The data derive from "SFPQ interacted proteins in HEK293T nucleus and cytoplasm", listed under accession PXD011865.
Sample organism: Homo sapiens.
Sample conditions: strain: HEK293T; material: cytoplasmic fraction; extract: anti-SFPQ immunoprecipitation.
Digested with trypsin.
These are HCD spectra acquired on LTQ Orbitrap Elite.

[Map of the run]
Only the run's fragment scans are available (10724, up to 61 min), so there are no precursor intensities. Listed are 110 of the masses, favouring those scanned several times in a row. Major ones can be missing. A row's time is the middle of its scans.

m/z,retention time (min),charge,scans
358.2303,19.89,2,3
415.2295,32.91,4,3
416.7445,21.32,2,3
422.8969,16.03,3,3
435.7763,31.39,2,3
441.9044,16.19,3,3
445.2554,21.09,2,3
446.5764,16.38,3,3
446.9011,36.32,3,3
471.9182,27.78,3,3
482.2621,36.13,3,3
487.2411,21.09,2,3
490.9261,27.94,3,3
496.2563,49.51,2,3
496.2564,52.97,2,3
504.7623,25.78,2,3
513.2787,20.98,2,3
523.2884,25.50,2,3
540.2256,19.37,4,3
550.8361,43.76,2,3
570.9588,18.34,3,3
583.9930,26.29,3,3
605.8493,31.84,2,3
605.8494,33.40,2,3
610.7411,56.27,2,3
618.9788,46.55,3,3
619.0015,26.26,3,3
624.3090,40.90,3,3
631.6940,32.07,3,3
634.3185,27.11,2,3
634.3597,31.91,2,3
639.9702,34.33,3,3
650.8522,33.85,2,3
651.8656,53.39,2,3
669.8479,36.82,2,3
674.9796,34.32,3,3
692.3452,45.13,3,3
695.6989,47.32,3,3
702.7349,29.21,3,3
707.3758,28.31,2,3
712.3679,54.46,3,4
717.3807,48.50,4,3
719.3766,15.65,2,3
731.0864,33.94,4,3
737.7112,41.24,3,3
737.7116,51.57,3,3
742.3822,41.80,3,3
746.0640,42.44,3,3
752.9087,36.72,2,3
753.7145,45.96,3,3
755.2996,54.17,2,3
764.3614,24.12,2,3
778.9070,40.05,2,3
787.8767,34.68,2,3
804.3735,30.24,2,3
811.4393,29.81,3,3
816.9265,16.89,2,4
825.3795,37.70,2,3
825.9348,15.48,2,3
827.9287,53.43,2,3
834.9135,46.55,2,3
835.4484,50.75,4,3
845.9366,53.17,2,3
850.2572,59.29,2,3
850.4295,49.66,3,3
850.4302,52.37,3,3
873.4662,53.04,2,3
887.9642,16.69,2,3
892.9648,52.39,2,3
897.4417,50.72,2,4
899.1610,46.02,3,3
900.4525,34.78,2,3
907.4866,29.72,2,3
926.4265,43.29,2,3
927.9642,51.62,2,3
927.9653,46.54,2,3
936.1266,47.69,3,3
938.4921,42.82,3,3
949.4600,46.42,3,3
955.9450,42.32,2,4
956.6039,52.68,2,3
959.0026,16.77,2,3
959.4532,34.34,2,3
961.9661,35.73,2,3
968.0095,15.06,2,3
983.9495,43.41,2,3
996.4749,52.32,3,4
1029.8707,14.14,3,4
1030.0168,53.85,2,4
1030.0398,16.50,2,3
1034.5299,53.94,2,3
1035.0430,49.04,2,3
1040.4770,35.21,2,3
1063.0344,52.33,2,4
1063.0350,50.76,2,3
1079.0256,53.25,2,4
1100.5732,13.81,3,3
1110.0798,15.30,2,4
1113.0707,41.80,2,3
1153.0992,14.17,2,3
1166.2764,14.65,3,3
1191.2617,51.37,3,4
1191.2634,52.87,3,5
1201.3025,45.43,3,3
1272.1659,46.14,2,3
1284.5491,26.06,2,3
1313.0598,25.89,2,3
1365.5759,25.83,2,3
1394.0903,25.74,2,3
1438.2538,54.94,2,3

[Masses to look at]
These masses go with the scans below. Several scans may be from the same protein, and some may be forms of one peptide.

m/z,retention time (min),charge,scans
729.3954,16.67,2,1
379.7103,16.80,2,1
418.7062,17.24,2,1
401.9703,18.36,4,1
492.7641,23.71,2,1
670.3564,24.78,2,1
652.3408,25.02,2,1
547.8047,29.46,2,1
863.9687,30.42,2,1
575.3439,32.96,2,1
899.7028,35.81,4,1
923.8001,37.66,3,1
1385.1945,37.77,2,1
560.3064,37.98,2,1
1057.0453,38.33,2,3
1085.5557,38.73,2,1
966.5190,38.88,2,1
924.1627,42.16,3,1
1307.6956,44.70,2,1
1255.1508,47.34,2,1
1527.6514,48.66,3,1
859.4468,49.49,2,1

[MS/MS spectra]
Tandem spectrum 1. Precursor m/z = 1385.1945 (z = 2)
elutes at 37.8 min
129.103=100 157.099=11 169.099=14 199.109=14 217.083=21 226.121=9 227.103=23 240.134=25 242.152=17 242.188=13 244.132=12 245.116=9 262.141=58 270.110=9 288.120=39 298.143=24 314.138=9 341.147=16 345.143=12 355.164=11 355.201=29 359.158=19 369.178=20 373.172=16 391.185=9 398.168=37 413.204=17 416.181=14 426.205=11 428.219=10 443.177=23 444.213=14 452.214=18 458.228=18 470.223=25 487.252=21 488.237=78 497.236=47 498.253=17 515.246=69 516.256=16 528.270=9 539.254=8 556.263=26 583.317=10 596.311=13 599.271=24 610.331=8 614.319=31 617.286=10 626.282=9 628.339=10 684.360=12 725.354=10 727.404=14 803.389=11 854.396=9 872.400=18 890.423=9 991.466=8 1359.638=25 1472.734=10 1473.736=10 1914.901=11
Possible identities:
1. GVSEAAVLKPSEELPAEATSSVEPEKD (confidence 0.99)
Source protein: SR-related and CTD-associated factor 4 (SCAF4, O95104)
Peaks accounted for: 129.103 -> a2 | 157.099 -> b2 | 169.099 -> internal PA | 199.109 -> internal EP-CO | 217.083 -> internal SE | 226.121 -> b3-H2O | 227.103 -> internal EP | 242.152 -> internal AAV | 242.188 -> internal LK | 244.132 -> b3 | 245.116 -> y2-NH3 | 262.141 -> y2 | 270.110 -> internal SEA-H2O | 288.120 -> internal SEA | 298.143 -> internal PAE | 314.138 -> internal PSE | 355.164 -> b4-H2O | 355.201 -> internal PEK | 359.158 -> internal SEAA | 369.178 -> internal PAEA | 373.172 -> b4 | 391.185 -> y3 | 413.204 -> internal SVEP | 426.205 -> b5-H2O | 444.213 -> b5 | 470.223 -> y4-H2O | 487.252 -> a6 | 488.237 -> y4 | 497.236 -> b6-H2O | 515.246 -> b6 | 556.263 -> internal PSEEL | 596.311 -> b7-H2O | 599.271 -> y5-H2O | 614.319 -> b7 | 617.286 -> y5 | 727.404 -> b8 | 803.389 -> y7 | 872.400 -> y8-H2O | 890.423 -> y8 | 991.466 -> y9 | 1359.638 -> y13 | 1472.734 -> y14 | 1473.736 -> y14 iso1 | 1914.901 -> y18

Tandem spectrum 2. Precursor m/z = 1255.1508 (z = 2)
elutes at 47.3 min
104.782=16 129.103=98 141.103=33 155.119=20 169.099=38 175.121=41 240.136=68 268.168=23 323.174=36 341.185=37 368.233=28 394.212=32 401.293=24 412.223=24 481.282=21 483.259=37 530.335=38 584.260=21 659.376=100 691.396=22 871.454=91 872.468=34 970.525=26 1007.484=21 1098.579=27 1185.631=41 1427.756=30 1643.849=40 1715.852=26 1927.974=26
Possible identities:
1. (+42.01)-AKPAATAAAASEELSQVPDEELLR (confidence 0.85)
2. something else (confidence 0.15)
Source protein: Coiled-coil domain-containing protein 85C (CCDC85C, A6NKD9)
Peaks accounted for: 141.103 -> internal PA-CO | 169.099 -> internal PA | 175.121 -> y1 | 240.136 -> internal PAA | 341.185 -> internal PAAT | 368.233 -> internal KPAA | 401.293 -> y3 | 412.223 -> internal SQVP | 481.282 -> b5 | 483.259 -> internal PAATAA | 530.335 -> y4 | 584.260 -> internal PDEEL | 659.376 -> y5 | 871.454 -> y7 | 970.525 -> y8 | 1098.579 -> y9 | 1185.631 -> y10 | 1427.756 -> y12 | 1643.849 -> y14 | 1927.974 -> y18

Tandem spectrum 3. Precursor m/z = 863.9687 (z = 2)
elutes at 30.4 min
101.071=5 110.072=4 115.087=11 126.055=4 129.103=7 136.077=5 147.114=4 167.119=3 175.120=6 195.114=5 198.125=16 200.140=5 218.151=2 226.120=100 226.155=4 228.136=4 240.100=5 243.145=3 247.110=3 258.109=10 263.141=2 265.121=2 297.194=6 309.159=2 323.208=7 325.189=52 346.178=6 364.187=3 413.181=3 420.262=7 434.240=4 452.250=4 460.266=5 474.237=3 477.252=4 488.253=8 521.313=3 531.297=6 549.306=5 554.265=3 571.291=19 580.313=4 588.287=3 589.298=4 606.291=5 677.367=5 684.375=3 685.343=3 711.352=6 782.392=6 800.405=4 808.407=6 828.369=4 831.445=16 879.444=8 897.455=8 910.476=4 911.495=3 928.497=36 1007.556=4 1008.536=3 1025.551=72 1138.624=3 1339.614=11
Possible identities:
1. PQVYTIPPPKEQMAK (confidence 0.99)
Peaks accounted for: 101.071 -> imm(Q) | 129.103 -> y1-H2O | 136.077 -> imm(Y) | 147.114 -> y1 | 167.119 -> internal PP-CO | 195.114 -> internal PP | 198.125 -> a2 | 200.140 -> y2-H2O | 218.151 -> y2 | 226.120 -> b2 | 226.155 -> internal PK | 228.136 -> internal QV | 240.100 -> internal EQ-H2O | 247.110 -> internal YT-H2O | 258.109 -> internal EQ | 263.141 -> internal VY | 265.121 -> internal YT | 297.194 -> a3 | 323.208 -> internal PPK | 325.189 -> b3 | 346.178 -> internal VYT-H2O | 364.187 -> internal VYT | 420.262 -> internal PPPK | 452.250 -> internal PPKE | 477.252 -> y4 | 488.253 -> b4 | 549.306 -> internal PPPKE | 571.291 -> b5-H2O | 580.313 -> internal PPKEQ | 588.287 -> y5-H2O | 589.298 -> b5 | 606.291 -> y5 | 677.367 -> internal PPPKEQ | 684.375 -> b6-H2O | 711.352 -> internal PPKEQM | 831.445 -> y7 | 928.497 -> y8 | 1025.551 -> y9

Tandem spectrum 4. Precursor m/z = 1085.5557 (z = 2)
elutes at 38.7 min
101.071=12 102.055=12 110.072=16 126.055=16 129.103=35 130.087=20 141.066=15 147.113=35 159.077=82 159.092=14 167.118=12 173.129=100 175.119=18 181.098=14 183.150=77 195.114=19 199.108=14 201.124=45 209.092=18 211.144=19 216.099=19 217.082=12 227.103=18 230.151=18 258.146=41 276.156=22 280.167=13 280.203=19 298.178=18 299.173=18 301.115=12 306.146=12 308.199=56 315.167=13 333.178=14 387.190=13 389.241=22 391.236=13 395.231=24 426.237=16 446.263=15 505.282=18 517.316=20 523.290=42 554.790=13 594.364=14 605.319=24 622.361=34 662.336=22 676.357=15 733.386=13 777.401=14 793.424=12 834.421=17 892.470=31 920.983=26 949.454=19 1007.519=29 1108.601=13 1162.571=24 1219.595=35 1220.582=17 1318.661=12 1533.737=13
Possible identities:
1. TVEPPISQVGNVD(+57.02)TASELEK (confidence 0.55)
2. TVEPPISQVGNVDTASELE(+57.02)K (confidence 0.10)
3. TVEPPISQVGNVDTASE(+57.02)LEK (confidence 0.05)
4. something else (confidence 0.30)
The doubt is over which residue is modified.
Source protein: SR-related and CTD-associated factor 4 (SCAF4, O95104), if the peptide is right
Fragments explained for the leading candidate: 101.071 -> imm(Q) | 102.055 -> imm(E) | 129.103 -> y1-H2O | 130.087 -> y1-NH3 | 147.113 -> y1 | 173.129 -> a2 | 201.124 -> b2 | 258.146 -> y2-H2O | 276.156 -> y2 | 280.167 -> internal PIS-H2O | 298.178 -> internal PIS | 308.199 -> internal PPI | 315.167 -> internal SQV | 389.241 -> y3 | 395.231 -> internal PPIS | 426.237 -> internal PISQ | 523.290 -> internal PPISQ | 605.319 -> y5 | 622.361 -> internal PPISQV | 676.357 -> y6 | 777.401 -> y7 | 920.983 -> y17++ | 949.454 -> y8 | 1162.571 -> y10 | 1219.595 -> y11 | 1318.661 -> y12 | 1533.737 -> y14

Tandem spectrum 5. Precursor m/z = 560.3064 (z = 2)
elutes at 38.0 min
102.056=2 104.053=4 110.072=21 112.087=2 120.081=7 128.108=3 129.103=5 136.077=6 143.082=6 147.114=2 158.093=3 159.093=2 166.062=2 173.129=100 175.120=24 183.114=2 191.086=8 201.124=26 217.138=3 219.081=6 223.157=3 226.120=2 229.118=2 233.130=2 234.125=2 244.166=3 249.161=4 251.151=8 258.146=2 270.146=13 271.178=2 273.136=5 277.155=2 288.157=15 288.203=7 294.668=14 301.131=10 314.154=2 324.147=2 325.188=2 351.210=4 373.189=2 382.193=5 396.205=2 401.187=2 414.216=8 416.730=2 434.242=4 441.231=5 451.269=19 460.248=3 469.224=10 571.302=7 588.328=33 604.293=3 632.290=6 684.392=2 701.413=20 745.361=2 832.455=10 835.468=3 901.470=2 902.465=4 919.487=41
Possible identities:
1. SLSMLHYIR (confidence 0.99)
Source protein: Genetic suppressor element 1 (GSE1, Q14687)
Peaks accounted for: 104.053 -> imm(M) | 110.072 -> imm(H) | 112.087 -> imm(R-NH3) | 136.077 -> imm(Y) | 158.093 -> y1-NH3 | 173.129 -> a2 | 175.120 -> y1 | 183.114 -> b2-H2O | 191.086 -> internal SM-CO | 201.124 -> b2 | 219.081 -> internal SM | 223.157 -> internal LH-CO | 249.161 -> internal YI-CO | 251.151 -> internal LH | 270.146 -> b3-H2O | 271.178 -> y2-NH3 | 273.136 -> internal HY-CO | 277.155 -> internal YI | 288.157 -> b3 | 288.203 -> y2 | 294.668 -> y4++ | 301.131 -> internal HY | 351.210 -> y5++ | 382.193 -> internal MLH | 401.187 -> b4-H2O | 414.216 -> internal LHY | 416.730 -> y6++ | 434.242 -> y3-NH3 | 451.269 -> y3 | 460.248 -> y7++ | 469.224 -> internal SMLH | 571.302 -> y4-NH3 | 588.328 -> y4 | 684.392 -> y5-NH3 | 701.413 -> y5 | 832.455 -> y6 | 901.470 -> y7-H2O | 902.465 -> y7-NH3 | 919.487 -> y7

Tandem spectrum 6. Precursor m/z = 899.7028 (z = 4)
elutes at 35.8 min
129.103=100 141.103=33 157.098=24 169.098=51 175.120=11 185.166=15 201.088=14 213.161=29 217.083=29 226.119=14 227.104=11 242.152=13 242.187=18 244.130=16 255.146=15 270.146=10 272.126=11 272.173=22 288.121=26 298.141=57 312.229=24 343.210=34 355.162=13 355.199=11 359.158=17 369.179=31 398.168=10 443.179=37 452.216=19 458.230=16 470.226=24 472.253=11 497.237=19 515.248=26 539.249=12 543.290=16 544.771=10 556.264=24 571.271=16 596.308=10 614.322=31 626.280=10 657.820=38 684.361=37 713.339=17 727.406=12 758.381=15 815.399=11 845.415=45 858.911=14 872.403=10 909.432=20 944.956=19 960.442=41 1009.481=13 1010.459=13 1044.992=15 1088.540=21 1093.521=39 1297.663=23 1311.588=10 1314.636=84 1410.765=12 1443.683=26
Compared with scan 1, the neutral mass is about 826.41 Da heavier. Recurring here: that scan's b2, b3, b6, b7 and b8. Shifted by that mass: that scan's y2 to 1088.540 (y11 here), y4 to 1314.636 (y13 here), y5 to 1443.683 (y14 here).
Possible identities:
1. GVSEAAVLKPSEELPAEATSSVEPEKDSGSAAEAPR (confidence 0.99)
Source protein: SR-related and CTD-associated factor 4 (SCAF4, O95104)
Peaks accounted for: 129.103 -> a2 | 141.103 -> internal PA-CO | 157.098 -> b2 | 169.098 -> internal PA | 175.120 -> y1 | 185.166 -> internal VL-CO | 201.088 -> internal EA | 213.161 -> internal VL | 217.083 -> internal SE | 226.119 -> b3-H2O | 227.104 -> internal EP | 242.152 -> internal AAV | 242.187 -> internal LK | 244.130 -> b3 | 255.146 -> y2-NH3 | 272.126 -> internal EAA | 272.173 -> y2 | 288.121 -> internal SEA | 298.141 -> internal PAE | 343.210 -> y3 | 355.162 -> b4-H2O | 355.199 -> internal PEK | 359.158 -> internal SEAA | 369.179 -> internal PAEA | 443.179 -> internal PSEE | 470.226 -> internal PEKD | 472.253 -> y4 | 497.237 -> b6-H2O | 515.248 -> b6 | 543.290 -> y5 | 544.771 -> y11++ | 556.264 -> internal PSEEL | 596.308 -> b7-H2O | 614.322 -> b7 | 657.820 -> y13++ | 713.339 -> y14-H2O++ | 727.406 -> b8 | 758.381 -> y8 | 815.399 -> y16++ | 845.415 -> y9 | 858.911 -> y17++ | 909.432 -> y18++ | 944.956 -> y19++ | 960.442 -> y10 | 1009.481 -> y20++ | 1044.992 -> y21++ | 1088.540 -> y11 | 1093.521 -> y22++ | 1297.663 -> b13 | 1314.636 -> y13 | 1410.765 -> b14 | 1443.683 -> y14

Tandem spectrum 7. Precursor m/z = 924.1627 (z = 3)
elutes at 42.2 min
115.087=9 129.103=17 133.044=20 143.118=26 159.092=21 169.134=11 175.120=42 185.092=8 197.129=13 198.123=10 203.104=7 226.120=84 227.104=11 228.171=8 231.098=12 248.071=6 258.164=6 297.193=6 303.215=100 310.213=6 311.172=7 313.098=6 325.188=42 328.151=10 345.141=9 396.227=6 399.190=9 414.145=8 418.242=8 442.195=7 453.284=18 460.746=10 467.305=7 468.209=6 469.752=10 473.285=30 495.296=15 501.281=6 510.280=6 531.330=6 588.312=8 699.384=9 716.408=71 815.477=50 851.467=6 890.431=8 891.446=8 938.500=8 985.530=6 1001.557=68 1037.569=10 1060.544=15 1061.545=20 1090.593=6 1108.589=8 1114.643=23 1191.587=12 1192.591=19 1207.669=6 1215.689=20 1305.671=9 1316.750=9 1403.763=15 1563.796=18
Possible identities:
1. GLPQVKPETASVC(+57.02)STTLWVGQLDKR (confidence 0.99)
Source protein: SR-related and CTD-associated factor 4 (SCAF4, O95104)
Peaks accounted for: 133.044 -> imm(C(cam)) | 143.118 -> a2 | 159.092 -> imm(W) | 175.120 -> y1 | 185.092 -> internal TT-H2O | 198.123 -> internal PQ-CO | 203.104 -> internal TT | 226.120 -> internal PQ | 227.104 -> internal PE | 228.171 -> internal VK | 231.098 -> internal ET | 248.071 -> internal C(+57.02)S | 303.215 -> y2 | 325.188 -> internal PQV | 328.151 -> internal PET | 396.227 -> b4 | 399.190 -> internal PETA | 418.242 -> y3 | 453.284 -> internal PQVK | 495.296 -> b5 | 501.281 -> y8++ | 531.330 -> y4 | 699.384 -> y6-NH3 | 716.408 -> y6 | 815.477 -> y7 | 1001.557 -> y8 | 1090.593 -> b11-H2O | 1114.643 -> y9 | 1207.669 -> b12 | 1215.689 -> y10 | 1316.750 -> y11 | 1403.763 -> y12 | 1563.796 -> y13

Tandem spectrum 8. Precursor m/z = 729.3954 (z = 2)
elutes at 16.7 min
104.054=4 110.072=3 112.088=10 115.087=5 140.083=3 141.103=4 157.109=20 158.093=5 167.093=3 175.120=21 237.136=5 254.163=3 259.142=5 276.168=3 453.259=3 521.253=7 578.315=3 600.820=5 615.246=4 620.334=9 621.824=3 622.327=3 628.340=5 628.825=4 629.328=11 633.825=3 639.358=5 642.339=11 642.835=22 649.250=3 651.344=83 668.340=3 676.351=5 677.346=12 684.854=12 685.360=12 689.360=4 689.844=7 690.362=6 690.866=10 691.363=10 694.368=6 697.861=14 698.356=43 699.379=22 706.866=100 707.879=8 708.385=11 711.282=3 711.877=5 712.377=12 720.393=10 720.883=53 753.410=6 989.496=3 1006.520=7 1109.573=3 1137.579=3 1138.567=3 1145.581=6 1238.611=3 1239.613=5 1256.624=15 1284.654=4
Possible identities:
1. RPAQSVNR(+28.03)GGMTR (confidence 0.90)
Source protein: THO complex subunit 4 (ALYREF, Q86V81)
Peaks accounted for: 104.054 -> imm(M) | 112.088 -> imm(R-NH3) | 157.109 -> y1-H2O | 158.093 -> y1-NH3 | 175.120 -> y1 | 237.136 -> b2-NH3 | 254.163 -> b2 | 259.142 -> y2-NH3 | 276.168 -> y2 | 453.259 -> b4 | 521.253 -> y5 | 633.825 -> b12-NH3++ | 639.358 -> b6 | 642.339 -> b12++ | 642.835 -> y12-NH3++ | 651.344 -> y12++ | 720.393 -> parent-H2O++ | 720.883 -> parent-NH3++ | 753.410 -> b7 | 1284.654 -> y12-NH3

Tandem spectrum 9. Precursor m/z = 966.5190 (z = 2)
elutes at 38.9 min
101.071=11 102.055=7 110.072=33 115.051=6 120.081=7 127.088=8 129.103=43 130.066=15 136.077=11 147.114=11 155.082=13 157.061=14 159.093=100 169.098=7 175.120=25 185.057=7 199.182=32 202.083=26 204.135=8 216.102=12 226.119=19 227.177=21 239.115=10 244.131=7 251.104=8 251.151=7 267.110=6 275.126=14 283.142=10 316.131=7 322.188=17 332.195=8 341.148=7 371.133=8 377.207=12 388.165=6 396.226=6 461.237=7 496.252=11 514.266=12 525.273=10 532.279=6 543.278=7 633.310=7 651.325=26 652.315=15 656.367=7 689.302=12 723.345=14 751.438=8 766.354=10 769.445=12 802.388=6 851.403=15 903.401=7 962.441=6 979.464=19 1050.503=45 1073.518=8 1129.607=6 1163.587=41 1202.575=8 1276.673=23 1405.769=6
Possible identities:
1. LLEGDKLLAQQAGSGEFR (confidence 0.99)
Source protein: Coiled-coil domain-containing protein 85C (CCDC85C, A6NKD9)
Peaks accounted for: 101.071 -> imm(Q) | 102.055 -> imm(E) | 120.081 -> imm(F) | 175.120 -> y1 | 199.182 -> a2 | 202.083 -> internal GSG | 227.177 -> b2 | 322.188 -> y2 | 652.315 -> y6 | 656.367 -> b6 | 723.345 -> y7 | 751.438 -> b7-H2O | 769.445 -> b7 | 851.403 -> y8 | 962.441 -> y9-NH3 | 979.464 -> y9 | 1050.503 -> y10 | 1163.587 -> y11 | 1276.673 -> y12

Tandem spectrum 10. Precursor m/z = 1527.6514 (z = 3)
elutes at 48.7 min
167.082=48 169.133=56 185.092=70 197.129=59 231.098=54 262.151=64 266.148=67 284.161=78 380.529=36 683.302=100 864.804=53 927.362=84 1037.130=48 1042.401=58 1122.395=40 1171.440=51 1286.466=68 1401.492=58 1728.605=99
Possible identities:
1. VPSISTETEEEEVKEEETETSDLFLPDDDDEDEDEYESR selected as M+1 (confidence 0.90)
Source protein: RNA-binding protein 27 (RBM27, Q9P2N5)
Peaks accounted for: 167.082 -> internal PS-H2O | 169.133 -> a2 | 185.092 -> internal PS | 197.129 -> b2 | 231.098 -> internal TE | 262.151 -> y2 | 266.148 -> b3-H2O | 284.161 -> b3 | 683.302 -> y5 | 864.804 -> y14++ | 927.362 -> y7 | 1042.401 -> y8 | 1171.440 -> y9 | 1286.466 -> y10 | 1401.492 -> y11 | 1728.605 -> y14

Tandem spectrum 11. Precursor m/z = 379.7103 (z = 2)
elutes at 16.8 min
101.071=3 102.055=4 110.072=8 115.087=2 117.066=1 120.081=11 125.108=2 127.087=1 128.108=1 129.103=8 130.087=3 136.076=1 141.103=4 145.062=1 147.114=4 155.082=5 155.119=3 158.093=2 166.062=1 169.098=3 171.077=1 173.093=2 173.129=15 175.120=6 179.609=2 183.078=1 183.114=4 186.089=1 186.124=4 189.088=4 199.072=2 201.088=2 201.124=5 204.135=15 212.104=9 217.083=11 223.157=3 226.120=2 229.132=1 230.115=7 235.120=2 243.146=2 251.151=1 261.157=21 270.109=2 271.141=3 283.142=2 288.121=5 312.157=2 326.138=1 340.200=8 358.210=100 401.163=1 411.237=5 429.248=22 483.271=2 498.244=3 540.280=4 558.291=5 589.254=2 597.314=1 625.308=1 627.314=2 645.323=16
Possible identities:
1. LSEAPGGK (confidence 0.90)
Source protein: Genetic suppressor element 1 (GSE1, Q14687)
Peaks accounted for: 102.055 -> imm(E) | 127.087 -> internal PG-CO | 129.103 -> y1-H2O | 130.087 -> y1-NH3 | 141.103 -> internal AP-CO | 147.114 -> y1 | 155.082 -> internal PG | 169.098 -> internal AP | 173.093 -> internal EA-CO | 173.129 -> a2 | 179.609 -> y4++ | 183.078 -> internal EA-H2O | 183.114 -> b2-H2O | 186.124 -> y2-H2O | 189.088 -> internal SE-CO | 199.072 -> internal SE-H2O | 201.088 -> internal EA | 201.124 -> b2 | 204.135 -> y2 | 212.104 -> internal PGG | 217.083 -> internal SE | 226.120 -> internal APG | 243.146 -> y3-H2O | 261.157 -> y3 | 270.109 -> internal SEA-H2O | 283.142 -> internal APGG | 288.121 -> internal SEA | 312.157 -> b3-H2O | 340.200 -> y4-H2O | 358.210 -> y4 | 429.248 -> y5 | 540.280 -> y6-H2O | 558.291 -> y6 | 627.314 -> y7-H2O | 645.323 -> y7

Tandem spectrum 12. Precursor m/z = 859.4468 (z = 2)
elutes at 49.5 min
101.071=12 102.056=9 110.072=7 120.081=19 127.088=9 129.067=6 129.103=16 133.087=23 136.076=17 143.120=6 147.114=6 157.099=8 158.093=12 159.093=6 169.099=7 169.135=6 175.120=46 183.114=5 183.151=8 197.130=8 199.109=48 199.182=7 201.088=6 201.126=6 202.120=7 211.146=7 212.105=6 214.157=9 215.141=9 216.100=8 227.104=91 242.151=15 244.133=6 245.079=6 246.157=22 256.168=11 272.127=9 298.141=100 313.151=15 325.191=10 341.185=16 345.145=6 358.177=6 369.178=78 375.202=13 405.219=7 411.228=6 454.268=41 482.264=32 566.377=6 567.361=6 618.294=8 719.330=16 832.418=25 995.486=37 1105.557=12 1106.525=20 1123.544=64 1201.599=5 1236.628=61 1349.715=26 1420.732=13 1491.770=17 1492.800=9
Possible identities:
1. PEAALIQYLTNEEAR (confidence 0.99)
Source protein: RNA-binding protein 27 (RBM27, Q9P2N5)
Peaks accounted for: 101.071 -> imm(Q) | 102.056 -> imm(E) | 136.076 -> imm(Y) | 158.093 -> y1-NH3 | 175.120 -> y1 | 197.130 -> internal LT-H2O | 199.109 -> a2 | 201.088 -> internal EA | 214.157 -> internal IQ-CO | 215.141 -> internal LT | 216.100 -> internal TN | 227.104 -> b2 | 242.151 -> internal IQ | 246.157 -> y2 | 256.168 -> internal AAL | 272.127 -> internal EAA | 298.141 -> b3 | 341.185 -> a4 | 345.145 -> internal TNE | 358.177 -> y3-NH3 | 369.178 -> b4 | 375.202 -> y3 | 454.268 -> a5 | 482.264 -> b5 | 618.294 -> y5 | 719.330 -> y6 | 832.418 -> y7 | 995.486 -> y8 | 1106.525 -> y9-NH3 | 1123.544 -> y9 | 1236.628 -> y10 | 1349.715 -> y11 | 1420.732 -> y12 | 1491.770 -> y13

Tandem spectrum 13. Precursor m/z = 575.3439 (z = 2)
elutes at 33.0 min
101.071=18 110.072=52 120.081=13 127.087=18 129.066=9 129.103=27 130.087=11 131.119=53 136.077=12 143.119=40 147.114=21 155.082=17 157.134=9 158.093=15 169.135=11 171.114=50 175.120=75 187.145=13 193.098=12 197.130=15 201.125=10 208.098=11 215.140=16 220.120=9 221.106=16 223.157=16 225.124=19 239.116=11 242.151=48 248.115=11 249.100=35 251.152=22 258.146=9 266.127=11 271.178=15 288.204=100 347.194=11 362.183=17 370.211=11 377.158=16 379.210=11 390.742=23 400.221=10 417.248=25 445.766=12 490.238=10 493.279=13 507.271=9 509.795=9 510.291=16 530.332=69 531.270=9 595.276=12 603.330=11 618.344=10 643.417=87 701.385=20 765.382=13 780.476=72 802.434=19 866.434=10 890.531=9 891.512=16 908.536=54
Possible identities:
1. LQQHLLEIR (confidence 0.99)
Source protein: Coiled-coil domain-containing protein 85C (CCDC85C, A6NKD9)
Peaks accounted for: 101.071 -> imm(Q) | 110.072 -> imm(H) | 158.093 -> y1-NH3 | 175.120 -> y1 | 223.157 -> internal HL-CO | 225.124 -> b2-NH3 | 242.151 -> b2 | 251.152 -> internal HL | 266.127 -> internal QH | 271.178 -> y2-NH3 | 288.204 -> y2 | 370.211 -> b3 | 379.210 -> internal QHL | 390.742 -> y6++ | 400.221 -> y3-NH3 | 417.248 -> y3 | 445.766 -> y7-H2O++ | 490.238 -> b4-NH3 | 493.279 -> internal HLLE | 507.271 -> b4 | 509.795 -> y8-H2O++ | 510.291 -> y8-NH3++ | 530.332 -> y4 | 603.330 -> b5-NH3 | 643.417 -> y5 | 780.476 -> y6 | 890.531 -> y7-H2O | 891.512 -> y7-NH3 | 908.536 -> y7

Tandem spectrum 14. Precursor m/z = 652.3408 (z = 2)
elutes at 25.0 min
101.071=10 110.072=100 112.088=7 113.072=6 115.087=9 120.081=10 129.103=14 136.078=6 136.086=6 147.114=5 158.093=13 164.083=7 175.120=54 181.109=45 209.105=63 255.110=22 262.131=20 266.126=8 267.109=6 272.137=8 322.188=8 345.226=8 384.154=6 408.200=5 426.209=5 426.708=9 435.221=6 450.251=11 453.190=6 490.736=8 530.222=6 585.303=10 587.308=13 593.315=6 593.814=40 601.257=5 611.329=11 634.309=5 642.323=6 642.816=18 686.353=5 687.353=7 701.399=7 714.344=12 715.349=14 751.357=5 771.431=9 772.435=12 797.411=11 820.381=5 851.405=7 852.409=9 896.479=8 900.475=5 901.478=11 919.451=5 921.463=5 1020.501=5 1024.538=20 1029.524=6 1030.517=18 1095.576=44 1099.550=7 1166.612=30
Possible identities:
1. HAAGAVWHEVAR (confidence 0.99)
Source protein: Coiled-coil domain-containing protein 85C (CCDC85C, A6NKD9)
Peaks accounted for: 110.072 -> imm(H) | 112.088 -> imm(R-NH3) | 158.093 -> y1-NH3 | 175.120 -> y1 | 181.109 -> a2 | 209.105 -> b2 | 262.131 -> b3-H2O | 267.109 -> internal HE | 345.226 -> y3 | 408.200 -> b5 | 453.190 -> internal WHE | 593.315 -> y5-H2O | 611.329 -> y5 | 797.411 -> y6 | 896.479 -> y7 | 1024.538 -> y9 | 1095.576 -> y10 | 1166.612 -> y11

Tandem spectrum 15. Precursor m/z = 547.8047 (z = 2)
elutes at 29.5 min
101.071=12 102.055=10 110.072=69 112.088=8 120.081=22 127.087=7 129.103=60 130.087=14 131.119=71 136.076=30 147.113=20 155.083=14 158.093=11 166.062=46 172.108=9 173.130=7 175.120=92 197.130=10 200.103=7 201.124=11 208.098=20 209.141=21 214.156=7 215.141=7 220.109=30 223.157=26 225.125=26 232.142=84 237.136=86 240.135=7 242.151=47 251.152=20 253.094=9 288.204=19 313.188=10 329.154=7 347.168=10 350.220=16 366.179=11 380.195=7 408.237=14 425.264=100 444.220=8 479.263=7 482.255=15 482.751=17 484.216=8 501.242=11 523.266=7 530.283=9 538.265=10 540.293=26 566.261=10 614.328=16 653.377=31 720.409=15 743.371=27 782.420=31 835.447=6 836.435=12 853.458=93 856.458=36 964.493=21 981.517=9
Possible identities:
1. LQAELDHLR (confidence 0.99)
Source protein: Genetic suppressor element 1 (GSE1, Q14687)
Peaks accounted for: 101.071 -> imm(Q) | 102.055 -> imm(E) | 110.072 -> imm(H) | 112.088 -> imm(R-NH3) | 158.093 -> y1-NH3 | 172.108 -> internal QA-CO | 175.120 -> y1 | 200.103 -> internal QA | 214.156 -> a2 | 223.157 -> internal HL-CO | 225.125 -> b2-NH3 | 242.151 -> b2 | 251.152 -> internal HL | 253.094 -> internal DH | 288.204 -> y2 | 313.188 -> b3 | 366.179 -> internal LDH | 408.237 -> y3-NH3 | 425.264 -> y3 | 479.263 -> internal LDHL | 482.255 -> y8-H2O++ | 482.751 -> y8-NH3++ | 523.266 -> y4-NH3 | 540.293 -> y4 | 653.377 -> y5 | 782.420 -> y6 | 835.447 -> y7-H2O | 836.435 -> y7-NH3 | 853.458 -> y7 | 964.493 -> y8-NH3 | 981.517 -> y8

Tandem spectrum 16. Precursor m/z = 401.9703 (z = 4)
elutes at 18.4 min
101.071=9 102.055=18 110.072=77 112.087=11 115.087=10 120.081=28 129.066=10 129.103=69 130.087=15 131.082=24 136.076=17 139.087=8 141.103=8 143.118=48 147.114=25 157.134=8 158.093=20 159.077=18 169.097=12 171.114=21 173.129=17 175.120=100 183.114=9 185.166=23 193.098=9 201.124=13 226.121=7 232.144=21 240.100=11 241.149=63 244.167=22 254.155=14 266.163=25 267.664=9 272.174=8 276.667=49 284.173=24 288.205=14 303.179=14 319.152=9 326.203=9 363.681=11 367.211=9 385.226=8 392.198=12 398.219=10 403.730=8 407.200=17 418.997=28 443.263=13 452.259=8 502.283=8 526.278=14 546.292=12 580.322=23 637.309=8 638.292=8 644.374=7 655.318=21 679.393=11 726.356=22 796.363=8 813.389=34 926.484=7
Possible identities:
1. HKGSVAVLSAEQNHK (confidence 0.99)
Source protein: Genetic suppressor element 1 (GSE1, Q14687)
Peaks accounted for: 101.071 -> imm(Q) | 102.055 -> imm(E) | 110.072 -> imm(H) | 129.103 -> y1-H2O | 130.087 -> y1-NH3 | 147.114 -> y1 | 266.163 -> b2 | 284.173 -> y2 | 363.681 -> y6++ | 398.219 -> y3 | 407.200 -> y7++ | 526.278 -> y4 | 580.322 -> b6 | 637.309 -> y5-H2O | 638.292 -> y5-NH3 | 655.318 -> y5 | 679.393 -> b7 | 726.356 -> y6 | 796.363 -> y7-NH3 | 813.389 -> y7 | 926.484 -> y8

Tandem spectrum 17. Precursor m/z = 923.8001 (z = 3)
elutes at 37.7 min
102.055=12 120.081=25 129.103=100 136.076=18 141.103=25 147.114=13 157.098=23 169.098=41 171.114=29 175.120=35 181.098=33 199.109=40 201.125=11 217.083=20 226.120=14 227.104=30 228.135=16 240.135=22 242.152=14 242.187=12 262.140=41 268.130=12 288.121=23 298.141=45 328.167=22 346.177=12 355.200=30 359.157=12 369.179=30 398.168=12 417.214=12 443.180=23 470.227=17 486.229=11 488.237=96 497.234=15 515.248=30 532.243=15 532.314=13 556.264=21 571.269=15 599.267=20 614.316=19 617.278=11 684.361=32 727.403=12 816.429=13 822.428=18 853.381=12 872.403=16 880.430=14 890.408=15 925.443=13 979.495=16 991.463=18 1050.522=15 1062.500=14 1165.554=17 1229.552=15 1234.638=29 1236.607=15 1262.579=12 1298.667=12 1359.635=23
Same neutral mass as scan 1, in a different charge state and at about the same time. Shared peaks include scan 1's b7, b8, y2, y4, y5, y8, y9 and y13.
Possible identities:
1. GVSEAAVLKPSEELPAEATSSVEPEKD (confidence 0.90)
Source protein: SR-related and CTD-associated factor 4 (SCAF4, O95104)
Peaks accounted for: 102.055 -> imm(E) | 129.103 -> a2 | 157.098 -> b2 | 226.120 -> b3-H2O | 242.152 -> internal AAV | 262.140 -> y2 | 288.121 -> internal SEA | 298.141 -> internal PAE | 355.200 -> internal PEK | 359.157 -> internal SEAA | 369.179 -> internal PAEA | 443.180 -> internal PSEE | 470.227 -> y4-H2O | 488.237 -> y4 | 497.234 -> b6-H2O | 515.248 -> b6 | 556.264 -> internal PSEEL | 599.267 -> y5-H2O | 614.316 -> b7 | 617.278 -> y5 | 727.403 -> b8 | 872.403 -> y8-H2O | 890.408 -> y8 | 991.463 -> y9 | 1062.500 -> y10 | 1262.579 -> y12 | 1359.635 -> y13

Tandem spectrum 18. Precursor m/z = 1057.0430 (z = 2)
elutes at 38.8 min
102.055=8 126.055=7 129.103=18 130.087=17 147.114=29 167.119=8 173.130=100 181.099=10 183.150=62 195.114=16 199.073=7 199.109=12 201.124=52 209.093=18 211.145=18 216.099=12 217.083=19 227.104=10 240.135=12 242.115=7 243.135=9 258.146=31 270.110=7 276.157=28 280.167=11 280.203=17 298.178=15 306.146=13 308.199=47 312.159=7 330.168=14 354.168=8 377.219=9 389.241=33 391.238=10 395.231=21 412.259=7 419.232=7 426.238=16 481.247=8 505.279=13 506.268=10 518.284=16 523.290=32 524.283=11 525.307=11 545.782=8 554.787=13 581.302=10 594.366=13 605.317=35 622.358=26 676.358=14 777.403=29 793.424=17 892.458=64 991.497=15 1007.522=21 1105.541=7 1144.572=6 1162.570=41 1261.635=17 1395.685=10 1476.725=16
Possible identities:
1. TVEPPISQVGNVDTASELEK (confidence 0.99)
Source protein: SR-related and CTD-associated factor 4 (SCAF4, O95104)
Peaks accounted for: 102.055 -> imm(E) | 129.103 -> y1-H2O | 130.087 -> y1-NH3 | 147.114 -> y1 | 167.119 -> internal PP-CO | 173.130 -> a2 | 183.150 -> internal PI-CO | 195.114 -> internal PP | 199.073 -> internal DT-H2O | 199.109 -> internal EP-CO | 201.124 -> b2 | 209.093 -> internal EP-H2O | 211.145 -> internal PI | 216.099 -> internal SQ | 217.083 -> internal DT | 227.104 -> internal EP | 243.135 -> internal EL | 258.146 -> y2-H2O | 276.157 -> y2 | 280.167 -> internal PIS-H2O | 298.178 -> internal PIS | 308.199 -> internal PPI | 312.159 -> b3-H2O | 330.168 -> b3 | 389.241 -> y3 | 395.231 -> internal PPIS | 426.238 -> internal PISQ | 506.268 -> b5-H2O | 518.284 -> y4 | 523.290 -> internal PPISQ | 525.307 -> internal PISQV | 605.317 -> y5 | 622.358 -> internal PPISQV | 676.358 -> y6 | 777.403 -> y7 | 892.458 -> y17++ | 991.497 -> y9 | 1105.541 -> y10 | 1162.570 -> y11 | 1261.635 -> y12 | 1476.725 -> y14

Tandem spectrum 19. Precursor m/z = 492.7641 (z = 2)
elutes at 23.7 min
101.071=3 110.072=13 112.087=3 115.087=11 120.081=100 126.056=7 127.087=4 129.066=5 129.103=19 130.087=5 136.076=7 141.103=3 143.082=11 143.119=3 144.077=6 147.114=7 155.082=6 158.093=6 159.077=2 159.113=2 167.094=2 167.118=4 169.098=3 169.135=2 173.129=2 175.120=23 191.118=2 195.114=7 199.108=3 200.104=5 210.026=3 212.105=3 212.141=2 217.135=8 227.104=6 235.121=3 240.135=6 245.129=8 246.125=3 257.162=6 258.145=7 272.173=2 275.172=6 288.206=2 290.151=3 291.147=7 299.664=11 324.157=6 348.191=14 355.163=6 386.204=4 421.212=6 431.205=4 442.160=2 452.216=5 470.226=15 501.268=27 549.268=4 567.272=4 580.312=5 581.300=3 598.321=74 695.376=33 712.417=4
Possible identities:
1. AAFPPPEQK (confidence 0.99)
Source protein: SR-related and CTD-associated factor 4 (SCAF4, O95104)
Peaks accounted for: 101.071 -> imm(Q) | 115.087 -> a2 | 120.081 -> imm(F) | 129.103 -> y1-H2O | 130.087 -> y1-NH3 | 143.082 -> b2 | 147.114 -> y1 | 167.118 -> internal PP-CO | 195.114 -> internal PP | 199.108 -> internal PE-CO | 217.135 -> internal FP-CO | 227.104 -> internal PE | 245.129 -> internal FP | 257.162 -> y2-H2O | 258.145 -> y2-NH3 | 275.172 -> y2 | 290.151 -> b3 | 291.147 -> y5-NH3++ | 299.664 -> y5++ | 324.157 -> internal PPE | 348.191 -> y6++ | 355.163 -> internal PEQ | 386.204 -> y3-H2O | 421.212 -> internal PPPE | 452.216 -> internal PPEQ | 501.268 -> y4 | 549.268 -> internal PPPEQ | 580.312 -> y5-H2O | 598.321 -> y5 | 695.376 -> y6

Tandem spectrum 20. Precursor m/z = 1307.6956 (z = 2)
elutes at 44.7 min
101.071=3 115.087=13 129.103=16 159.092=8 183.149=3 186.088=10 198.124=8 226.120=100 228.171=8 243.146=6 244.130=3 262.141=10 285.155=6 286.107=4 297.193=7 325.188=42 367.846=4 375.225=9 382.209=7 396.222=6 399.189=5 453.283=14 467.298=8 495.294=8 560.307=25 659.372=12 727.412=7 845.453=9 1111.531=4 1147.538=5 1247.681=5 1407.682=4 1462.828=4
Against scan 7, this peptide measures about 156.09 Da lighter. The peaks in common include scan 7's b4 and b5. Moved by the same mass: scan 7's y6 to 560.307 (y5 here), y7 to 659.372 (y6 here), y8 to 845.453 (y7 here), y12 to 1247.681 (y11 here), y13 to 1407.682 (y12 here).
Possible identities:
1. GLPQVKPETASVC(+57.02)STTLWVGQLDK (confidence 0.90)
Source protein: SR-related and CTD-associated factor 4 (SCAF4, O95104)
Peaks accounted for: 101.071 -> imm(Q) | 129.103 -> y1-H2O | 159.092 -> imm(W) | 244.130 -> y2-H2O | 262.141 -> y2 | 285.155 -> internal VGQ | 325.188 -> internal PQV | 375.225 -> y3 | 396.222 -> b4 | 399.189 -> internal PETA | 453.283 -> internal PQVK | 467.298 -> a5 | 495.294 -> b5 | 560.307 -> y5 | 659.372 -> y6 | 845.453 -> y7 | 1247.681 -> y11 | 1407.682 -> y12

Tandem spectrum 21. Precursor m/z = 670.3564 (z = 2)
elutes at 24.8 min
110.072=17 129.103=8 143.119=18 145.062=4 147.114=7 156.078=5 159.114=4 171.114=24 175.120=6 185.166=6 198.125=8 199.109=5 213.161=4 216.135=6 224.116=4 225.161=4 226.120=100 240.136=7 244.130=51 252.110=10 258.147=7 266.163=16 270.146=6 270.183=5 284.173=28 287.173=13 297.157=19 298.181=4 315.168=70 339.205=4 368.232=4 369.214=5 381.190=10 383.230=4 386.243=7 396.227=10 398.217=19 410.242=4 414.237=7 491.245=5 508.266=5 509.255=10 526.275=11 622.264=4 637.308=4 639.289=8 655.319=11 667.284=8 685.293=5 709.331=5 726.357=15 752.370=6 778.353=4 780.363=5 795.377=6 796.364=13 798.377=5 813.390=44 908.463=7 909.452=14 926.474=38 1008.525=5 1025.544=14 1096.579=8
Relative to scan 16, this peptide measures about 265.15 Da lighter. Recurring here: that scan's y1, y2, y3, y4, y5, y6, y7 and y8. Shifted by that mass: scan 16's b6 to 315.168 (b4 here), b7 to 414.237 (b5 here).
Possible identities:
1. GSVAVLSAEQNHK (confidence 0.99)
Source protein: Genetic suppressor element 1 (GSE1, Q14687)
Peaks accounted for: 110.072 -> imm(H) | 129.103 -> y1-H2O | 143.119 -> internal VA-CO | 145.062 -> b2 | 147.114 -> y1 | 171.114 -> internal VA | 185.166 -> internal VL-CO | 213.161 -> internal VL | 216.135 -> a3 | 224.116 -> internal NH-CO | 226.120 -> b3-H2O | 240.136 -> internal SVA-H2O | 244.130 -> b3 | 252.110 -> internal NH | 258.147 -> internal SVA | 266.163 -> y2-H2O | 270.183 -> internal VAV | 284.173 -> y2 | 287.173 -> a4 | 297.157 -> b4-H2O | 315.168 -> b4 | 381.190 -> y3-NH3 | 386.243 -> a5 | 396.227 -> b5-H2O | 398.217 -> y3 | 414.237 -> b5 | 508.266 -> y4-H2O | 509.255 -> y4-NH3 | 526.275 -> y4 | 637.308 -> y5-H2O | 655.319 -> y5 | 709.331 -> y6-NH3 | 726.357 -> y6 | 795.377 -> y7-H2O | 796.364 -> y7-NH3 | 813.390 -> y7 | 908.463 -> y8-H2O | 909.452 -> y8-NH3 | 926.474 -> y8 | 1008.525 -> y9-NH3 | 1025.544 -> y9 | 1096.579 -> y10

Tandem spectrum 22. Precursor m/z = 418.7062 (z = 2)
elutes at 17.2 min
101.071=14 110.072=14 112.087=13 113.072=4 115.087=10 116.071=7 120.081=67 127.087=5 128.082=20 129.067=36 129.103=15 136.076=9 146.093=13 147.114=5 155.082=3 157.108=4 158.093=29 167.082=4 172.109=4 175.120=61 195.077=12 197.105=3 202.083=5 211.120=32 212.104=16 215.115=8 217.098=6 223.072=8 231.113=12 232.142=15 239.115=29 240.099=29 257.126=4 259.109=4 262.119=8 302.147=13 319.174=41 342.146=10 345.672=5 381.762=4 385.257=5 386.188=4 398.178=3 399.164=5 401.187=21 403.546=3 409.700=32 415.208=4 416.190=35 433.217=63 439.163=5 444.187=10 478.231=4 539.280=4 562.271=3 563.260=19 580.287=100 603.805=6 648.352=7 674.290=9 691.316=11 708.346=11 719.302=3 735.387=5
Possible identities:
1. QQFNSGR (confidence 0.99)
Source protein: SR-related and CTD-associated factor 4 (SCAF4, O95104)
Peaks accounted for: 101.071 -> a1 | 112.087 -> imm(R-NH3) | 120.081 -> imm(F) | 157.108 -> y1-H2O | 158.093 -> y1-NH3 | 175.120 -> y1 | 202.083 -> internal NS | 215.115 -> y2-NH3 | 232.142 -> y2 | 239.115 -> b2-H2O | 240.099 -> b2-NH3 | 257.126 -> b2 | 262.119 -> internal FN | 302.147 -> y3-NH3 | 319.174 -> y3 | 345.672 -> y6-H2O++ | 386.188 -> b3-H2O | 409.700 -> parent-H2O++ | 415.208 -> y4-H2O | 416.190 -> y4-NH3 | 433.217 -> y4 | 562.271 -> y5-H2O | 563.260 -> y5-NH3 | 580.287 -> y5 | 691.316 -> y6-NH3 | 708.346 -> y6

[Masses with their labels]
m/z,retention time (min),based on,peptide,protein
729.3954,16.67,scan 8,RPAQSVNR(+28.03)GGMTR,ALYREF
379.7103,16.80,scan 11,LSEAPGGK,GSE1
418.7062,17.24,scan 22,QQFNSGR,SCAF4
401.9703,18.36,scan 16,HKGSVAVLSAEQNHK,GSE1
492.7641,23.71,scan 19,AAFPPPEQK,SCAF4
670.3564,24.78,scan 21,GSVAVLSAEQNHK,GSE1
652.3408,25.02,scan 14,HAAGAVWHEVAR,CCDC85C
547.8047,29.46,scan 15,LQAELDHLR,GSE1
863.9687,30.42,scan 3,PQVYTIPPPKEQMAK,-
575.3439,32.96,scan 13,LQQHLLEIR,CCDC85C
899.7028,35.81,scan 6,GVSEAAVLKPSEELPAEATSSVEPEKDSGSAAEAPR,SCAF4
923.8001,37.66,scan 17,GVSEAAVLKPSEELPAEATSSVEPEKD,SCAF4
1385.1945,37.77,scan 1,GVSEAAVLKPSEELPAEATSSVEPEKD,SCAF4
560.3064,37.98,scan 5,SLSMLHYIR,GSE1
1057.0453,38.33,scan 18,TVEPPISQVGNVDTASELEK,SCAF4
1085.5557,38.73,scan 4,TVEPPISQVGNVD(+57.02)TASELEK (uncertain),"SCAF4, if the peptide is right"
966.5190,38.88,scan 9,LLEGDKLLAQQAGSGEFR,CCDC85C
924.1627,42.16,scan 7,GLPQVKPETASVC(+57.02)STTLWVGQLDKR,SCAF4
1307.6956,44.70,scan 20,GLPQVKPETASVC(+57.02)STTLWVGQLDK,SCAF4
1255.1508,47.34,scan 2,(+42.01)-AKPAATAAAASEELSQVPDEELLR,CCDC85C
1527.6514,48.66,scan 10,VPSISTETEEEEVKEEETETSDLFLPDDDDEDEDEYESR selected as M+1,RBM27
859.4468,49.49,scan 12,PEAALIQYLTNEEAR,RBM27

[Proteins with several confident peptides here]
- Scans 1, 6, 7, 17, 18, 19, 20 and 22: 7 peptides of SR-related and CTD-associated factor 4 (SCAF4, O95104). These scans cover residues 246-254, 494-518, 989-995 and 1092-1147 of its 1147 residues. Scan 4 may belong here too.
- Scans 2, 9, 13 and 14: 4 peptides of Coiled-coil domain-containing protein 85C (CCDC85C, A6NKD9). These scans cover residues 2-25, 60-68, 111-122 and 280-297 of its 419 residues.
- Scans 5, 11, 15, 16 and 21: 5 peptides of Genetic suppressor element 1 (GSE1, Q14687). These scans cover residues 976-983, 985-993, 1042-1056 and 1189-1197 of its 1217 residues.
- Scans 10 and 12: 2 peptides of RNA-binding protein 27 (RBM27, Q9P2N5). These scans cover residues 638-652 and 1018-1056 of its 1060 residues.